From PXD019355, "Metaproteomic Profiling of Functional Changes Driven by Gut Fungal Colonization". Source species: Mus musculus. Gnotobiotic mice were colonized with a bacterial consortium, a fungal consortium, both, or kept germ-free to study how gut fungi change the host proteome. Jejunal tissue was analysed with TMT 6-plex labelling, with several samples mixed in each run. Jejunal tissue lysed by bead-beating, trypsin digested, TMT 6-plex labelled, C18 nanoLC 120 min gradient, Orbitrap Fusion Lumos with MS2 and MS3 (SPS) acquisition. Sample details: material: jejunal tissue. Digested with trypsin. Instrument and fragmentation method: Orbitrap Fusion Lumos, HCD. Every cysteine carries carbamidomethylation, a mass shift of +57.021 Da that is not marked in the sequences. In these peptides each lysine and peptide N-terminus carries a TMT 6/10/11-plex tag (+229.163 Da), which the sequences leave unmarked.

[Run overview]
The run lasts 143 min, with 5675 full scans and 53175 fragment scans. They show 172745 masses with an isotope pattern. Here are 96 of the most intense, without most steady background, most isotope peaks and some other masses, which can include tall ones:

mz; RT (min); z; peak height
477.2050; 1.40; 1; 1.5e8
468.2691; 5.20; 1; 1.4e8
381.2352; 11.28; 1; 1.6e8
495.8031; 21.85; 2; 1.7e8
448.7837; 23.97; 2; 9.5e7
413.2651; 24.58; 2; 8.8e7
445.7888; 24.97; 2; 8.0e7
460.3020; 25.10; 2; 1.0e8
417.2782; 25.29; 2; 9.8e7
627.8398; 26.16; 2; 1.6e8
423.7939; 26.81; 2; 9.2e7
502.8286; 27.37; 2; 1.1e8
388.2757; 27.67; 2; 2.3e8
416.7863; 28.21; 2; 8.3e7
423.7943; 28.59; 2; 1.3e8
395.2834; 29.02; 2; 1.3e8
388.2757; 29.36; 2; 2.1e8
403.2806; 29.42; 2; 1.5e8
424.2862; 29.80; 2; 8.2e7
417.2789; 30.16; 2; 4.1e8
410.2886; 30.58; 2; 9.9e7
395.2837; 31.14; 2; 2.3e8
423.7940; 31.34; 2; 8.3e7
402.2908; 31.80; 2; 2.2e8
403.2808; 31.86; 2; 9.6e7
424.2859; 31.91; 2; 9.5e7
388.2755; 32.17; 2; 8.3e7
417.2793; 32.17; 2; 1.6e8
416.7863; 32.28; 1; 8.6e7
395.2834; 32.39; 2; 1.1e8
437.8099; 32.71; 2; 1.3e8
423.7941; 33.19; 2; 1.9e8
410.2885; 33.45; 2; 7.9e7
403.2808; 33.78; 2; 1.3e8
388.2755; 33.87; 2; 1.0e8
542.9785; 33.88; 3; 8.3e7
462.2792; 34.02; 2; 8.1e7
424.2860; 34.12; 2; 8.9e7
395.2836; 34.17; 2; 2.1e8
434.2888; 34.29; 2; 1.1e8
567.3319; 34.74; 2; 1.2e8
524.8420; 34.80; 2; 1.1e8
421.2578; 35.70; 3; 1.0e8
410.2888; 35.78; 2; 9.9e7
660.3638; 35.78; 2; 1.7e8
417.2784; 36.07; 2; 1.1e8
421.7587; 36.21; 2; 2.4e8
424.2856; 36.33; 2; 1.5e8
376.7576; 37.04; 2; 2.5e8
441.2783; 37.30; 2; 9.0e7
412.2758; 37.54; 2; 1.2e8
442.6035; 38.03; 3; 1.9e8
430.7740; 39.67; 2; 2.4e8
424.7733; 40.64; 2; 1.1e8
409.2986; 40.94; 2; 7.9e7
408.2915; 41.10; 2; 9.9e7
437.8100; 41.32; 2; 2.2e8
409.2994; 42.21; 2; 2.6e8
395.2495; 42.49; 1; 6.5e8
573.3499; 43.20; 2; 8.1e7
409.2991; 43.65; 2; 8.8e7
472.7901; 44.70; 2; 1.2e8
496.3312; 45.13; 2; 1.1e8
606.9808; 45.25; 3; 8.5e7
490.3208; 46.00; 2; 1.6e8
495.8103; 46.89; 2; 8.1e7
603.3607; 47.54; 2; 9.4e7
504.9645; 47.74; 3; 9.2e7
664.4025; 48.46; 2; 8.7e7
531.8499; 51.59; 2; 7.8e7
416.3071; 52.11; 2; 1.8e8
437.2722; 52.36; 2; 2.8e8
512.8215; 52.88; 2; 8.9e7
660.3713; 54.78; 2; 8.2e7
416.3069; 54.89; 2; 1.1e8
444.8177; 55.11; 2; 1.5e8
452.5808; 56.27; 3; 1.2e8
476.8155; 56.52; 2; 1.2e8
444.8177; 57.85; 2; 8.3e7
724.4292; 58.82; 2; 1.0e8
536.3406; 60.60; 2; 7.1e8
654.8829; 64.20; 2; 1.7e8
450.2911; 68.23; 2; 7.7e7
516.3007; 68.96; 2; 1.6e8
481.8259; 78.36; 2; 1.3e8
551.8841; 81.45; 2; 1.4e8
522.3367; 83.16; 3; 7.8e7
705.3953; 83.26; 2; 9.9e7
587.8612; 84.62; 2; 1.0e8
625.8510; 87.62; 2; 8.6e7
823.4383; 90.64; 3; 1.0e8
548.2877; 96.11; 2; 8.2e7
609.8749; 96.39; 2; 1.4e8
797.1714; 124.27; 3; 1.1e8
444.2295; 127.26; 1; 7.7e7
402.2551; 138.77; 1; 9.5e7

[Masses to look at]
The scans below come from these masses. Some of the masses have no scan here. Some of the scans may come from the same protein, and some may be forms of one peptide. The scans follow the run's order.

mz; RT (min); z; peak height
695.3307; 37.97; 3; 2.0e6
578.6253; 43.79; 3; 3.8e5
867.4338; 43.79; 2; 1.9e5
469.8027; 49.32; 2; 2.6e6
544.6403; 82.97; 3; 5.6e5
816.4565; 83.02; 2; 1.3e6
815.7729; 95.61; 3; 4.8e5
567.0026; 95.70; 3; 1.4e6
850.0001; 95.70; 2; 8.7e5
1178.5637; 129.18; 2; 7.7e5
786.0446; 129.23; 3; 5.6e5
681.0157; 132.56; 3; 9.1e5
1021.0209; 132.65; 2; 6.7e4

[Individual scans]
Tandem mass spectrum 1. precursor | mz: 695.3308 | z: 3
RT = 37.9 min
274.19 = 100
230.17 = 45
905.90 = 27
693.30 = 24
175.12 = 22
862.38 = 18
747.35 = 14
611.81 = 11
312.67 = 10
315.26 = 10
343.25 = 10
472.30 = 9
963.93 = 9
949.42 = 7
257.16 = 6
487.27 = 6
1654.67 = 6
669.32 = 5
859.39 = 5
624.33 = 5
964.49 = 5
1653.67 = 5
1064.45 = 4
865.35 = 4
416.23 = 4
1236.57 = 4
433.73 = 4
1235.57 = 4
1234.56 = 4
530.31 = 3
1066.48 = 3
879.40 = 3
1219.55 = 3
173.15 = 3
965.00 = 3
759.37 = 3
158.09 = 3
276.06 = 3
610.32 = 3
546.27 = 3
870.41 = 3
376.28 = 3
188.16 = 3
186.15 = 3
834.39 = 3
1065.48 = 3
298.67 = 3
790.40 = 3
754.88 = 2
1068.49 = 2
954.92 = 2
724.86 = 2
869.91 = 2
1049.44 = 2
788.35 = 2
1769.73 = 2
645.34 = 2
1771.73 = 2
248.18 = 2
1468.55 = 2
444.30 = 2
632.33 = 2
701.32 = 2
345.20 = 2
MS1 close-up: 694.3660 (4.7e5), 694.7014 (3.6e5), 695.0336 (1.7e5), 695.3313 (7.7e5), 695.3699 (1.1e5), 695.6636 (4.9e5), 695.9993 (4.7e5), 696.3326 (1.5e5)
Suggested sequence: IECDDKGDGSCDVR
Est. probability: 0.99
Competing matches: none found
Annotation:
- 158.09: y(1)-NH3
- 175.12: y(1)
- 230.17: whole tag
- 257.16: y(2)-NH3
- 274.19: y(2)
- 276.06: int(CD)
- 315.26: a(1)
- 343.25: b(1)
- 444.30: a(2)
- 472.30: b(2)
- 530.31: int(DKG)
- 610.32: b(6)^2
- 611.81: y(9)^2
- 632.33: b(3)
- 645.34: int(DDKG)
- 669.32: y(10)^2
- 693.30: y(6)
- 724.86: b(9)^2
- 747.35: b(4)
- 759.37: b(10)-H2O^2
- 862.38: b(5)
- 865.35: y(8)
- 905.90: b(12)^2

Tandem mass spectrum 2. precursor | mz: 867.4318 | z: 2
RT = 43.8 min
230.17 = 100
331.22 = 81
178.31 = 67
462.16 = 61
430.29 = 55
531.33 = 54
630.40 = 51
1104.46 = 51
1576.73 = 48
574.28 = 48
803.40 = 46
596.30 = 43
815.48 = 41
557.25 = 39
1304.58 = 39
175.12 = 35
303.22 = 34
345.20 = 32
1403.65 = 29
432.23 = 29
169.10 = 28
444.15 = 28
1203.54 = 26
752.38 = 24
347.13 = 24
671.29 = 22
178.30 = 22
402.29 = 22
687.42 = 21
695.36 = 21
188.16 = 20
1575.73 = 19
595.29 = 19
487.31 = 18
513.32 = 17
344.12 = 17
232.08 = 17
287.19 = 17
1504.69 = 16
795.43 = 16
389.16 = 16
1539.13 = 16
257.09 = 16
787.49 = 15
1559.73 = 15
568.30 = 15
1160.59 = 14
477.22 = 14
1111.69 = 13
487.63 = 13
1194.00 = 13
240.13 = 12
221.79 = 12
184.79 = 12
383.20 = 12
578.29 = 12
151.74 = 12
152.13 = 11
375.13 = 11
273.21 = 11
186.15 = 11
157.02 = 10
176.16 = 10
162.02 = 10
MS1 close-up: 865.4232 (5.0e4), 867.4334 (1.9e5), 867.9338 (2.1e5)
Suggested sequence: TVTVGQACNPAACR
Est. probability: 0.99
Competing matches: none found
Annotation:
- 169.10: int(PA)
- 175.12: y(1)
- 230.17: whole tag
- 232.08: int(AC)
- 240.13: int(PAA)
- 303.22: a(1)
- 331.22: b(1)
- 389.16: y(3)-NH3
- 402.29: a(2)
- 430.29: b(2)
- 477.22: y(4)
- 513.32: b(3)-H2O
- 531.33: b(3)
- 557.25: y(5)-NH3
- 574.28: y(5)
- 630.40: b(4)
- 671.29: y(6)-NH3
- 687.42: b(5)
- 787.49: a(6)
- 815.48: b(6)
- 1104.46: y(10)
- 1160.59: b(9)
- 1203.54: y(11)
- 1304.58: y(12)
- 1403.65: y(13)

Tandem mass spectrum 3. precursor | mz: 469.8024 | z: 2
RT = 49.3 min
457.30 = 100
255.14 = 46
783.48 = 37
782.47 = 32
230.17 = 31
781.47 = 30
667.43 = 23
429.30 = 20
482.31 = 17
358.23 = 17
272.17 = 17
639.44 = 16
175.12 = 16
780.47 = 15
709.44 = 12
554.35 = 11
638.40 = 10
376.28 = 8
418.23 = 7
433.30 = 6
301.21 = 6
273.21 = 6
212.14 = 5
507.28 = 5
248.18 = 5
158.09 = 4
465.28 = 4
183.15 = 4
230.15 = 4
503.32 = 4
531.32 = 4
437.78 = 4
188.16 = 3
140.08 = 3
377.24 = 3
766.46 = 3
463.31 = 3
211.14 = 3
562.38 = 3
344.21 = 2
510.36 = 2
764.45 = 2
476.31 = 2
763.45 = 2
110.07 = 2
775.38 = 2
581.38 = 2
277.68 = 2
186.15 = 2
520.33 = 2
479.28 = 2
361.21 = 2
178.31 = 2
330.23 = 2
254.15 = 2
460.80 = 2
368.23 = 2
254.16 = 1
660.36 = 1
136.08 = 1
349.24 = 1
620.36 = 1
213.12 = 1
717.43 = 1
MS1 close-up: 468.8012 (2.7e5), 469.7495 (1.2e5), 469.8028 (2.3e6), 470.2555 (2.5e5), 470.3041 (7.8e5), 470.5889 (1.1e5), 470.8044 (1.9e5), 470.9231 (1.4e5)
Suggested sequence: AGVPIPR
Est. probability: 0.99
Competing matches: none found
Annotation:
- 158.09: y(1)-NH3
- 175.12: y(1)
- 183.15: int(PI-CO)
- 211.14: int(PI)
- 230.17: whole tag
- 254.15: int(GVP)
- 254.16: y(2)-H2O
- 255.14: y(2)-NH3
- 272.17: y(2)
- 273.21: a(1)
- 301.21: b(1)
- 330.23: a(2)
- 358.23: b(2)
- 368.23: y(3)-NH3
- 429.30: a(3)
- 457.30: b(3)
- 460.80: precursor-H2O^2
- 465.28: y(4)-NH3
- 482.31: y(4)
- 554.35: b(4)
- 581.38: y(5)
- 638.40: y(6)
- 639.44: a(5)
- 667.43: b(5)

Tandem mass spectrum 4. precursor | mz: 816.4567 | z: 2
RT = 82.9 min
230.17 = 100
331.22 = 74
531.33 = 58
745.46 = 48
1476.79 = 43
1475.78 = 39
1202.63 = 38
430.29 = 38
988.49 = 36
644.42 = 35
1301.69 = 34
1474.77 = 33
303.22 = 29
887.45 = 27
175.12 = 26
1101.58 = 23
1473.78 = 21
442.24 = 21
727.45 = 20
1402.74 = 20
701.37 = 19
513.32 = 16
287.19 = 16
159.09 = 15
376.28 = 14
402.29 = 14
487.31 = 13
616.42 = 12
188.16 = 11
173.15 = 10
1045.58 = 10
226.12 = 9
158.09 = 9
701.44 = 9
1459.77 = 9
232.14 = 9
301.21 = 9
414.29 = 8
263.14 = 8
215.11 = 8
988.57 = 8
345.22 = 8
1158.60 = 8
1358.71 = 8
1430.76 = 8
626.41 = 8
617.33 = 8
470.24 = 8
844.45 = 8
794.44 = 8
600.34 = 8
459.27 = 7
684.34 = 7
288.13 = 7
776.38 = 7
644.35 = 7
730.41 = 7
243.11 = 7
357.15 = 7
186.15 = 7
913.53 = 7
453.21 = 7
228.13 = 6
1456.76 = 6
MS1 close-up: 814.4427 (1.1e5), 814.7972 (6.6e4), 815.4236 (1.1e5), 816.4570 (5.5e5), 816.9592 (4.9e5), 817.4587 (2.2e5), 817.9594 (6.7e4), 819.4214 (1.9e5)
Suggested sequence: TVTITWGGQNIGR
Est. probability: 0.99
Competing matches: none found
Annotation:
- 158.09: y(1)-NH3
- 159.09: imm. W
- 175.12: y(1)
- 215.11: y(2)-NH3
- 228.13: int(NI)
- 230.17: whole tag
- 232.14: y(2)
- 243.11: int(QN)
- 288.13: int(TW)
- 303.22: a(1)
- 331.22: b(1)
- 345.22: y(3)
- 357.15: int(GGQN)
- 402.29: a(2)
- 430.29: b(2)
- 442.24: y(4)-NH3
- 459.27: y(4)
- 513.32: b(3)-H2O
- 531.33: b(3)
- 616.42: a(4)
- 626.41: b(4)-H2O
- 644.35: y(6)
- 644.42: b(4)
- 684.34: y(7)-NH3
- 701.37: y(7)
- 727.45: b(5)-H2O
- 745.46: b(5)
- 887.45: y(8)
- 913.53: b(6)-H2O
- 988.49: y(9)
- 988.57: b(7)
- 1045.58: b(8)
- 1101.58: y(10)
- 1202.63: y(11)
- 1301.69: y(12)

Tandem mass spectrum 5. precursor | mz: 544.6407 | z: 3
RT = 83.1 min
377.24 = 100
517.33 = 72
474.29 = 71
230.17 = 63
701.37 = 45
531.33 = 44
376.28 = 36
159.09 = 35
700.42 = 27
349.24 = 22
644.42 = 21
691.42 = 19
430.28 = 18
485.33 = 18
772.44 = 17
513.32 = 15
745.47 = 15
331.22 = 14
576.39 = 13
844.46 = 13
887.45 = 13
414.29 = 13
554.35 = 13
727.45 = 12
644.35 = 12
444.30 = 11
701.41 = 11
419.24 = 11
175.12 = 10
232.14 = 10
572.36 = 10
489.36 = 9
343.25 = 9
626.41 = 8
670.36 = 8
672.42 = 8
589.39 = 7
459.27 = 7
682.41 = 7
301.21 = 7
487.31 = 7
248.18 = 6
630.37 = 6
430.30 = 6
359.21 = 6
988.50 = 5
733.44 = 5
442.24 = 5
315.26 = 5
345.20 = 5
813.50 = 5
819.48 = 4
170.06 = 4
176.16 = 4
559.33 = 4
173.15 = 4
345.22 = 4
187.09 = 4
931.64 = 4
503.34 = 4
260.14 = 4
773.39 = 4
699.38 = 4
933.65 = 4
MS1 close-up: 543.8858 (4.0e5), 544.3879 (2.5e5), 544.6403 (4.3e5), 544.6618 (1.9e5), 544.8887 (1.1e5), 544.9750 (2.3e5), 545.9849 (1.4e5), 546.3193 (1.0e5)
The same neutral mass as scan 4, at another charge and at about the same time. The peaks in common include that scan's y(1), y(2), y(3), y(4), y(6), y(7), y(8) and y(9).
Suggested sequence: TVTITWGGQNIGR
Est. probability: 0.99
Competing matches: none found
Annotation:
- 159.09: imm. W
- 175.12: y(1)
- 230.17: whole tag
- 232.14: y(2)
- 331.22: b(1)
- 345.22: y(3)
- 430.28: b(2)
- 442.24: y(4)-NH3
- 459.27: y(4)
- 503.34: a(3)
- 513.32: b(3)-H2O
- 531.33: b(3)
- 626.41: b(4)-H2O
- 644.35: y(6)
- 644.42: b(4)
- 701.37: y(7)
- 727.45: b(5)-H2O
- 745.47: b(5)
- 887.45: y(8)
- 988.50: y(9)

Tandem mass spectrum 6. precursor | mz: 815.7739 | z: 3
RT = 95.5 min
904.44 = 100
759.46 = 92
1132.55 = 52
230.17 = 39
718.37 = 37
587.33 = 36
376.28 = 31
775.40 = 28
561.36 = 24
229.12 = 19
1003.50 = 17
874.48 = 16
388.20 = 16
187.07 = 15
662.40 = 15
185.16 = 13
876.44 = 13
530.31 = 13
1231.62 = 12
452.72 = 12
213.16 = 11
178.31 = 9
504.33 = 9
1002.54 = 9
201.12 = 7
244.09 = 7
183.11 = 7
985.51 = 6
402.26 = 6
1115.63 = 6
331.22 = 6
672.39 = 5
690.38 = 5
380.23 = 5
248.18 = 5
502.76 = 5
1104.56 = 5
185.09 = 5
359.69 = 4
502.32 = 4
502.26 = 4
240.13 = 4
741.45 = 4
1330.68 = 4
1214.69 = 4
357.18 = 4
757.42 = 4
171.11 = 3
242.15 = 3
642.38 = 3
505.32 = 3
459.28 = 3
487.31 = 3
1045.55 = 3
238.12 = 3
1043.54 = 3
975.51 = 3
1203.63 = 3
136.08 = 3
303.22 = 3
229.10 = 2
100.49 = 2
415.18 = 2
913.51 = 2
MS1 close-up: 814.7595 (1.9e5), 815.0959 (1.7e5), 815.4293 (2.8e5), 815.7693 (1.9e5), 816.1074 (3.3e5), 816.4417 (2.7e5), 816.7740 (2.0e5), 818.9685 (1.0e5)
Suggested sequence: TAGAGMGEVEVVIQDPTGQK
Est. probability: 0.99
Competing matches: none found
Annotation:
- 185.16: int(VI-CO)
- 187.07: int(GE)
- 201.12: int(EV-CO)
- 213.16: int(VI)
- 229.12: int(EV)
- 230.17: whole tag
- 242.15: int(IQ)
- 244.09: int(QD)
- 303.22: a(1)
- 331.22: b(1)
- 357.18: int(IQD)
- 376.28: y(1)
- 380.23: y(5)^2
- 402.26: b(2)
- 415.18: int(GEVE)
- 459.28: b(3)
- 487.31: y(2)-NH3
- 502.32: a(4)
- 504.33: y(2)
- 530.31: b(4)
- 561.36: y(3)
- 587.33: b(5)
- 662.40: y(4)
- 690.38: a(6)
- 718.37: b(6)
- 741.45: y(5)-H2O
- 759.46: y(5)
- 775.40: b(7)
- 874.48: y(6)
- 876.44: a(8)
- 904.44: b(8)
- 975.51: a(9)
- 1002.54: y(7)
- 1003.50: b(9)
- 1104.56: a(10)
- 1115.63: y(8)
- 1132.55: b(10)
- 1203.63: a(11)
- 1214.69: y(9)
- 1231.62: b(11)
- 1330.68: b(12)

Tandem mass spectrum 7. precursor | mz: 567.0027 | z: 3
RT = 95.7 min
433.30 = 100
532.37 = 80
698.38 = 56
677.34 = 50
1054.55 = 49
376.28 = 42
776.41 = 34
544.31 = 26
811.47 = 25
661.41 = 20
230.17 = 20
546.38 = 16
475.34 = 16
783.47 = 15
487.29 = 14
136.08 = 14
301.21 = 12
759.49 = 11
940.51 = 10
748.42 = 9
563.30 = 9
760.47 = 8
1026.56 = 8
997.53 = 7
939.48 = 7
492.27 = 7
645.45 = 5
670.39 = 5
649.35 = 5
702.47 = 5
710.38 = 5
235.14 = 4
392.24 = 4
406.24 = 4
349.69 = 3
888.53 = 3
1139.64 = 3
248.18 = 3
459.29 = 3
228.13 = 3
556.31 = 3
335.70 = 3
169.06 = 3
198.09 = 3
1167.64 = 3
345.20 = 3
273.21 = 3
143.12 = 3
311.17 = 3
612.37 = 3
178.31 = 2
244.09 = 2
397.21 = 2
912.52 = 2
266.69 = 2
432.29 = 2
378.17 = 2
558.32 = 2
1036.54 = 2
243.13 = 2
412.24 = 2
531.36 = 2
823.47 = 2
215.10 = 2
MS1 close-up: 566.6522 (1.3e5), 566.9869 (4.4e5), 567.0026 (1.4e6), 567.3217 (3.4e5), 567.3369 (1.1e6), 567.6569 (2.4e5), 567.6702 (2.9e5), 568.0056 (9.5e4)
Suggested sequence: AWGPGLEGGIVGK
Est. probability: 0.99
Competing matches: none found
Annotation:
- 228.13: int(GGI)
- 230.17: whole tag
- 243.13: int(LE)
- 244.09: int(EGG)
- 266.69: y(3)^2
- 273.21: a(1)
- 301.21: b(1)
- 376.28: y(1)
- 397.21: int(PGLE)
- 433.30: y(2)
- 459.29: a(2)
- 487.29: b(2)
- 532.37: y(3)
- 544.31: b(3)
- 645.45: y(4)
- 670.39: a(5)
- 698.38: b(5)
- 702.47: y(5)
- 759.49: y(6)
- 783.47: a(6)
- 811.47: b(6)
- 888.53: y(7)
- 912.52: a(7)
- 940.51: b(7)
- 997.53: b(8)
- 1026.56: a(9)
- 1036.54: b(9)-H2O
- 1054.55: b(9)
- 1139.64: a(10)
- 1167.64: b(10)
Probable second peptide in the scan: DFANVYVDAVK (3+, m/z 566.99): y(2) 475.34, b(2) 492.27, y(3) 546.38, b(3) 563.30, y(4) 661.41, b(4) 677.34, y(5) 760.47, b(5) 776.41, b(6) 939.48

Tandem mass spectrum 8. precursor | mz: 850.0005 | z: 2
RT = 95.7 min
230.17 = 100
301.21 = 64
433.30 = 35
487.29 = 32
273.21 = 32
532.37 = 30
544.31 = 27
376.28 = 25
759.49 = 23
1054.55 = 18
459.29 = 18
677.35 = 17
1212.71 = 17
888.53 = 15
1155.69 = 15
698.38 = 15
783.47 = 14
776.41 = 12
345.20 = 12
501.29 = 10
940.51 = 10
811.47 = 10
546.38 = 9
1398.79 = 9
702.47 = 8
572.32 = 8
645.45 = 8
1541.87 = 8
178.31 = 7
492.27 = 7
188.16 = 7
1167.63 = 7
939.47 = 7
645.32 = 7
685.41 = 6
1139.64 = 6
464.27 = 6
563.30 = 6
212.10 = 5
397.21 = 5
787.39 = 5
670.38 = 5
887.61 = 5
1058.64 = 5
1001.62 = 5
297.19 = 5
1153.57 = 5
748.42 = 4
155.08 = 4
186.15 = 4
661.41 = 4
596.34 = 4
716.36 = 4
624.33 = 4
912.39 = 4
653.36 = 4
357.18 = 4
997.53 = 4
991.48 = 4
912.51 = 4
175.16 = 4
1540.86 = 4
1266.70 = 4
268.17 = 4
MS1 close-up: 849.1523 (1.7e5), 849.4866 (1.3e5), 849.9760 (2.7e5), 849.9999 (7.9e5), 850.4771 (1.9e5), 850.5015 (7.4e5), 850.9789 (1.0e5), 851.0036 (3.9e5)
The same neutral mass as scan 7, at another charge and at about the same time. Recurring here: scan 7's b(10), y(1), y(2), y(3), y(4), y(5), y(6) and y(7).
Suggested sequence: AWGPGLEGGIVGK
Est. probability: 0.99
Competing matches: none found
Annotation:
- 155.08: int(GP)
- 212.10: int(GPG)
- 230.17: whole tag
- 268.17: int(PGL)
- 273.21: a(1)
- 301.21: b(1)
- 357.18: int(GLEG)
- 376.28: y(1)
- 397.21: int(PGLE)
- 433.30: y(2)
- 459.29: a(2)
- 487.29: b(2)
- 532.37: y(3)
- 544.31: b(3)
- 645.45: y(4)
- 670.38: a(5)
- 698.38: b(5)
- 702.47: y(5)
- 759.49: y(6)
- 783.47: a(6)
- 811.47: b(6)
- 888.53: y(7)
- 912.51: a(7)
- 940.51: b(7)
- 997.53: b(8)
- 1001.62: y(8)
- 1054.55: b(9)
- 1058.64: y(9)
- 1139.64: a(10)
- 1155.69: y(10)
- 1167.63: b(10)
- 1212.71: y(11)
- 1266.70: b(11)
- 1398.79: y(12)
Probable second peptide in the scan: DFANVYVDAVK (2+, m/z 849.98): b(2) 492.27, y(3) 546.38, b(3) 563.30, y(4) 661.41, b(4) 677.35, b(5) 776.41, b(6) 939.47, b(8) 1153.57

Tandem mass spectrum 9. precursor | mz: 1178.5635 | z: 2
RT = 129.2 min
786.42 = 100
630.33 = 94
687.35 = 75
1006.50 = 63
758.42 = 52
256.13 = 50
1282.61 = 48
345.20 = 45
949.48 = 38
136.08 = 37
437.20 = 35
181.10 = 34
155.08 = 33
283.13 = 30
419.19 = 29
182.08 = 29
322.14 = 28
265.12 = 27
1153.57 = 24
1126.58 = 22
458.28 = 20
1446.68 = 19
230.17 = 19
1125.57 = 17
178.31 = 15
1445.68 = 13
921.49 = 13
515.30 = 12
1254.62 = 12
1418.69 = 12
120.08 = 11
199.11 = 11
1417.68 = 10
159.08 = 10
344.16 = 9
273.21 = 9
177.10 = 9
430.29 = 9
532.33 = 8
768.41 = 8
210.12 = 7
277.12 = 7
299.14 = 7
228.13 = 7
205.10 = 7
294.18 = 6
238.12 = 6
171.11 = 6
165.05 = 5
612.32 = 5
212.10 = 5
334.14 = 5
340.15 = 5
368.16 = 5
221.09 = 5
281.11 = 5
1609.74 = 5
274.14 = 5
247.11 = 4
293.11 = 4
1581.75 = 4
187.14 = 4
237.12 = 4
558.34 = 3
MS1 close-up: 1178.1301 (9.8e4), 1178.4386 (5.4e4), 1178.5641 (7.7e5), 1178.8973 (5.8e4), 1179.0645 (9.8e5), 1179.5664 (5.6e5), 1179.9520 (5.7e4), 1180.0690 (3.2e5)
Suggested sequence: DLGDGVYGFEYYPTIPGTY
Est. probability: 0.99
Competing matches: none found
Annotation:
- 120.08: imm. F
- 136.08: imm. Y
- 155.08: int(PG)
- 159.08: int(GT)
- 171.11: int(LG)
- 177.10: int(GF-CO)
- 181.10: int(PT-H2O)
- 182.08: y(1)
- 199.11: int(PT)
- 205.10: int(GF)
- 221.09: int(YG)
- 230.17: whole tag
- 238.12: int(PGT-H2O)
- 256.13: int(PGT)
- 265.12: y(2)-H2O
- 277.12: int(FE)
- 283.13: y(2)
- 293.11: int(EY)
- 322.14: y(3)-H2O
- 334.14: int(GFE)
- 340.15: y(3)
- 345.20: b(1)
- 368.16: int(YGF)
- 419.19: y(4)-H2O
- 430.29: a(2)
- 437.20: y(4)
- 458.28: b(2)
- 515.30: b(3)
- 612.32: b(4)-H2O
- 630.33: b(4)
- 687.35: b(5)
- 758.42: a(6)
- 768.41: b(6)-H2O
- 786.42: b(6)
- 921.49: a(7)
- 949.48: b(7)
- 1006.50: b(8)
- 1125.57: a(9)
- 1126.58: a(9)+i
- 1153.57: b(9)
- 1254.62: a(10)
- 1282.61: b(10)
- 1417.68: a(11)
- 1418.69: a(11)+i
- 1445.68: b(11)
- 1446.68: b(11)+i

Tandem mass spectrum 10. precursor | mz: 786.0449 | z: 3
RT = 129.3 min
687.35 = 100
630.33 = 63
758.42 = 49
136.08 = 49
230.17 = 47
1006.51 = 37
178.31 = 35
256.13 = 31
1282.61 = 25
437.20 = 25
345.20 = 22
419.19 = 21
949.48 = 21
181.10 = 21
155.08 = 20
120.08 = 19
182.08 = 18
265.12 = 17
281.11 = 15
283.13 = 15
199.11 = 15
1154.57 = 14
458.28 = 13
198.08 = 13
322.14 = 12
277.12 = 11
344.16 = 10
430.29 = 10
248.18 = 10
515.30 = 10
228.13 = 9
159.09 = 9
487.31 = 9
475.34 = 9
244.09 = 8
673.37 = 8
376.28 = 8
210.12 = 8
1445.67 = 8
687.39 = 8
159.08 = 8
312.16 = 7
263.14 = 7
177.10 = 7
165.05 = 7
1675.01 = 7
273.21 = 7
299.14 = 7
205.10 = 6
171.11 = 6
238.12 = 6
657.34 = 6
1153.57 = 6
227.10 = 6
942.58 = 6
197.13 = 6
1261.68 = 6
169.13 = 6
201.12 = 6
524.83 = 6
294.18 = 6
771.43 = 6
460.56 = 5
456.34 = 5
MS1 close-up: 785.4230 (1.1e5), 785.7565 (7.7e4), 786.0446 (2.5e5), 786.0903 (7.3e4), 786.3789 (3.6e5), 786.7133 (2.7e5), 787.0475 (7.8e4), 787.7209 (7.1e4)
Same neutral mass as scan 9, in a different charge state and at about the same time. Shared peaks include that scan's b(7), b(8), b(9), b(10), b(11), y(1), y(2) and y(4).
Suggested sequence: DLGDGVYGFEYYPTIPGTY
Est. probability: 0.99
Competing matches: none found
Annotation:
- 120.08: imm. F
- 136.08: imm. Y
- 155.08: int(PG)
- 159.08: int(GT)
- 171.11: int(LG)
- 177.10: int(GF-CO)
- 181.10: int(PT-H2O)
- 182.08: y(1)
- 199.11: int(PT)
- 205.10: int(GF)
- 230.17: whole tag
- 238.12: int(PGT-H2O)
- 256.13: int(PGT)
- 263.14: int(VY)
- 265.12: y(2)-H2O
- 277.12: int(FE)
- 283.13: y(2)
- 322.14: y(3)-H2O
- 345.20: b(1)
- 419.19: y(4)-H2O
- 430.29: a(2)
- 437.20: y(4)
- 458.28: b(2)
- 487.31: a(3)
- 515.30: b(3)
- 630.33: b(4)
- 687.35: b(5)
- 949.48: b(7)
- 1006.51: b(8)
- 1153.57: b(9)
- 1282.61: b(10)
- 1445.67: b(11)

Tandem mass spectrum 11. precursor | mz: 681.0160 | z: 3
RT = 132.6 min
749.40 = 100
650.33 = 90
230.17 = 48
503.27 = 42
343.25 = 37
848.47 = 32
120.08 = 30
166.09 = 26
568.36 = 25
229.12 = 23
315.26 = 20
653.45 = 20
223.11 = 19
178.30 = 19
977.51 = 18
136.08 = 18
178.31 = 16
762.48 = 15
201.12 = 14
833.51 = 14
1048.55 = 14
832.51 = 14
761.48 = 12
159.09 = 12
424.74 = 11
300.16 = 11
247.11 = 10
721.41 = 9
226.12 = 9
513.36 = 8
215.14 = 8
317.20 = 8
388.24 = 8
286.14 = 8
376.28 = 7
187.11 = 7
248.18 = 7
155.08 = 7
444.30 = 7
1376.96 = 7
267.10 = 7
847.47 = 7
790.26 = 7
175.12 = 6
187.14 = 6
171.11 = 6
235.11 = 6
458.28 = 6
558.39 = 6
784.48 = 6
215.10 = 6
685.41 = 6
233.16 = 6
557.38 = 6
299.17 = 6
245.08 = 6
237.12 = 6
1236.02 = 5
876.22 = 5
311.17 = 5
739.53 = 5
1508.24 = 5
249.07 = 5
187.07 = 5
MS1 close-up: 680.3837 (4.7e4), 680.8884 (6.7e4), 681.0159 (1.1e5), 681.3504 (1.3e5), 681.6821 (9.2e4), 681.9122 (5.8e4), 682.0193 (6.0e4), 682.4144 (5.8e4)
Suggested sequence: SADFVVEAIGDDVGTLGF
Est. probability: 0.99
Competing matches: none found
Annotation:
- 120.08: imm. F
- 166.09: y(1)
- 171.11: int(IG)
- 187.07: int(AD)
- 187.11: int(DV-CO)
- 187.14: int(TL-CO)
- 201.12: int(VE-CO)
- 215.10: int(DV)
- 215.14: int(TL)
- 223.11: y(2)
- 229.12: int(VE)
- 230.17: whole tag
- 286.14: int(IGD)
- 300.16: int(VEA)
- 317.20: b(1)
- 388.24: b(2)
- 503.27: b(3)
- 650.33: b(4)
- 721.41: a(5)
- 749.40: b(5)
- 848.47: b(6)
- 977.51: b(7)
- 1048.55: b(8)

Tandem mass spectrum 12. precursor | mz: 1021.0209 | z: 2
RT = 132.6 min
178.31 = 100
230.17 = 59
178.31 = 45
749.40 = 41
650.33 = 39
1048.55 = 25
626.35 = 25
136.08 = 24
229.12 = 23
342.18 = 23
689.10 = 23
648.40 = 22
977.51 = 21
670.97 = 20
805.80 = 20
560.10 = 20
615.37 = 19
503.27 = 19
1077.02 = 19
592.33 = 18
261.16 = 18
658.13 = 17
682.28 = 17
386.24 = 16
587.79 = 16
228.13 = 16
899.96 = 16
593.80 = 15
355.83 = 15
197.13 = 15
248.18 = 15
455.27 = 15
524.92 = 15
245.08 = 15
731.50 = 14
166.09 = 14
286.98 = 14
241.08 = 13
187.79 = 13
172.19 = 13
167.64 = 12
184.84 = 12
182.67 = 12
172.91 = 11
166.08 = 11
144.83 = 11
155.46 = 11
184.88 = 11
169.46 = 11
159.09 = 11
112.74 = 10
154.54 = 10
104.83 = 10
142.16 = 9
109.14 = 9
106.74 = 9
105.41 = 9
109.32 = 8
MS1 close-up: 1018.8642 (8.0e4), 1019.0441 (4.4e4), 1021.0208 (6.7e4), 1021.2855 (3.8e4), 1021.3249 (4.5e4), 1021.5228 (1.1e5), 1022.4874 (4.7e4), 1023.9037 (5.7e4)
Same neutral mass as scan 11, in a different charge state and at about the same time. The peaks in common include that scan's b(3), b(4), b(5), b(7), b(8) and y(1).
Suggested sequence: SADFVVEAIGDDVGTLGF
Est. probability: 0.80
Competing matches: none found
Annotation:
- 166.09: y(1)
- 230.17: whole tag
- 503.27: b(3)
- 650.33: b(4)
- 749.40: b(5)
- 977.51: b(7)
- 1048.55: b(8)

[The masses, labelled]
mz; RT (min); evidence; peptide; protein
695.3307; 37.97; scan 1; IECDDKGDGSCDVR; Flna (or a close relative)
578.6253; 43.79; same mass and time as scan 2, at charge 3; TVTVGQACNPAACR; Flna
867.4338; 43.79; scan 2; TVTVGQACNPAACR; Flna
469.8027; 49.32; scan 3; AGVPIPR; Flna
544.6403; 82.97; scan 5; TVTITWGGQNIGR; Flna
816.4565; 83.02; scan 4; TVTITWGGQNIGR; Flna
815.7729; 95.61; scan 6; TAGAGMGEVEVVIQDPTGQK; Flna
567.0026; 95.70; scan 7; AWGPGLEGGIVGK; Flna
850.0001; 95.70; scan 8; AWGPGLEGGIVGK; Flna
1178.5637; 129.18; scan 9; DLGDGVYGFEYYPTIPGTY; Flna
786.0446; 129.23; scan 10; DLGDGVYGFEYYPTIPGTY; Flna
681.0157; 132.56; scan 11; SADFVVEAIGDDVGTLGF; Flna
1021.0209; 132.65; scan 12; SADFVVEAIGDDVGTLGF (uncertain); Flna, if the peptide is right

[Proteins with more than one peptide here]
- Scans 1, 2, 3, 4, 5, 6, 7, 8, 9, 10 and 11: 8 peptides of Filamin-A (Flna, Q8BTM8). These scans cover residues 408-427, 461-467, 471-484, 532-563, 581-611 and 621-634 of its 2647 residues. 1 of the peptides could also come from a close relative. Scan 12 may belong here too.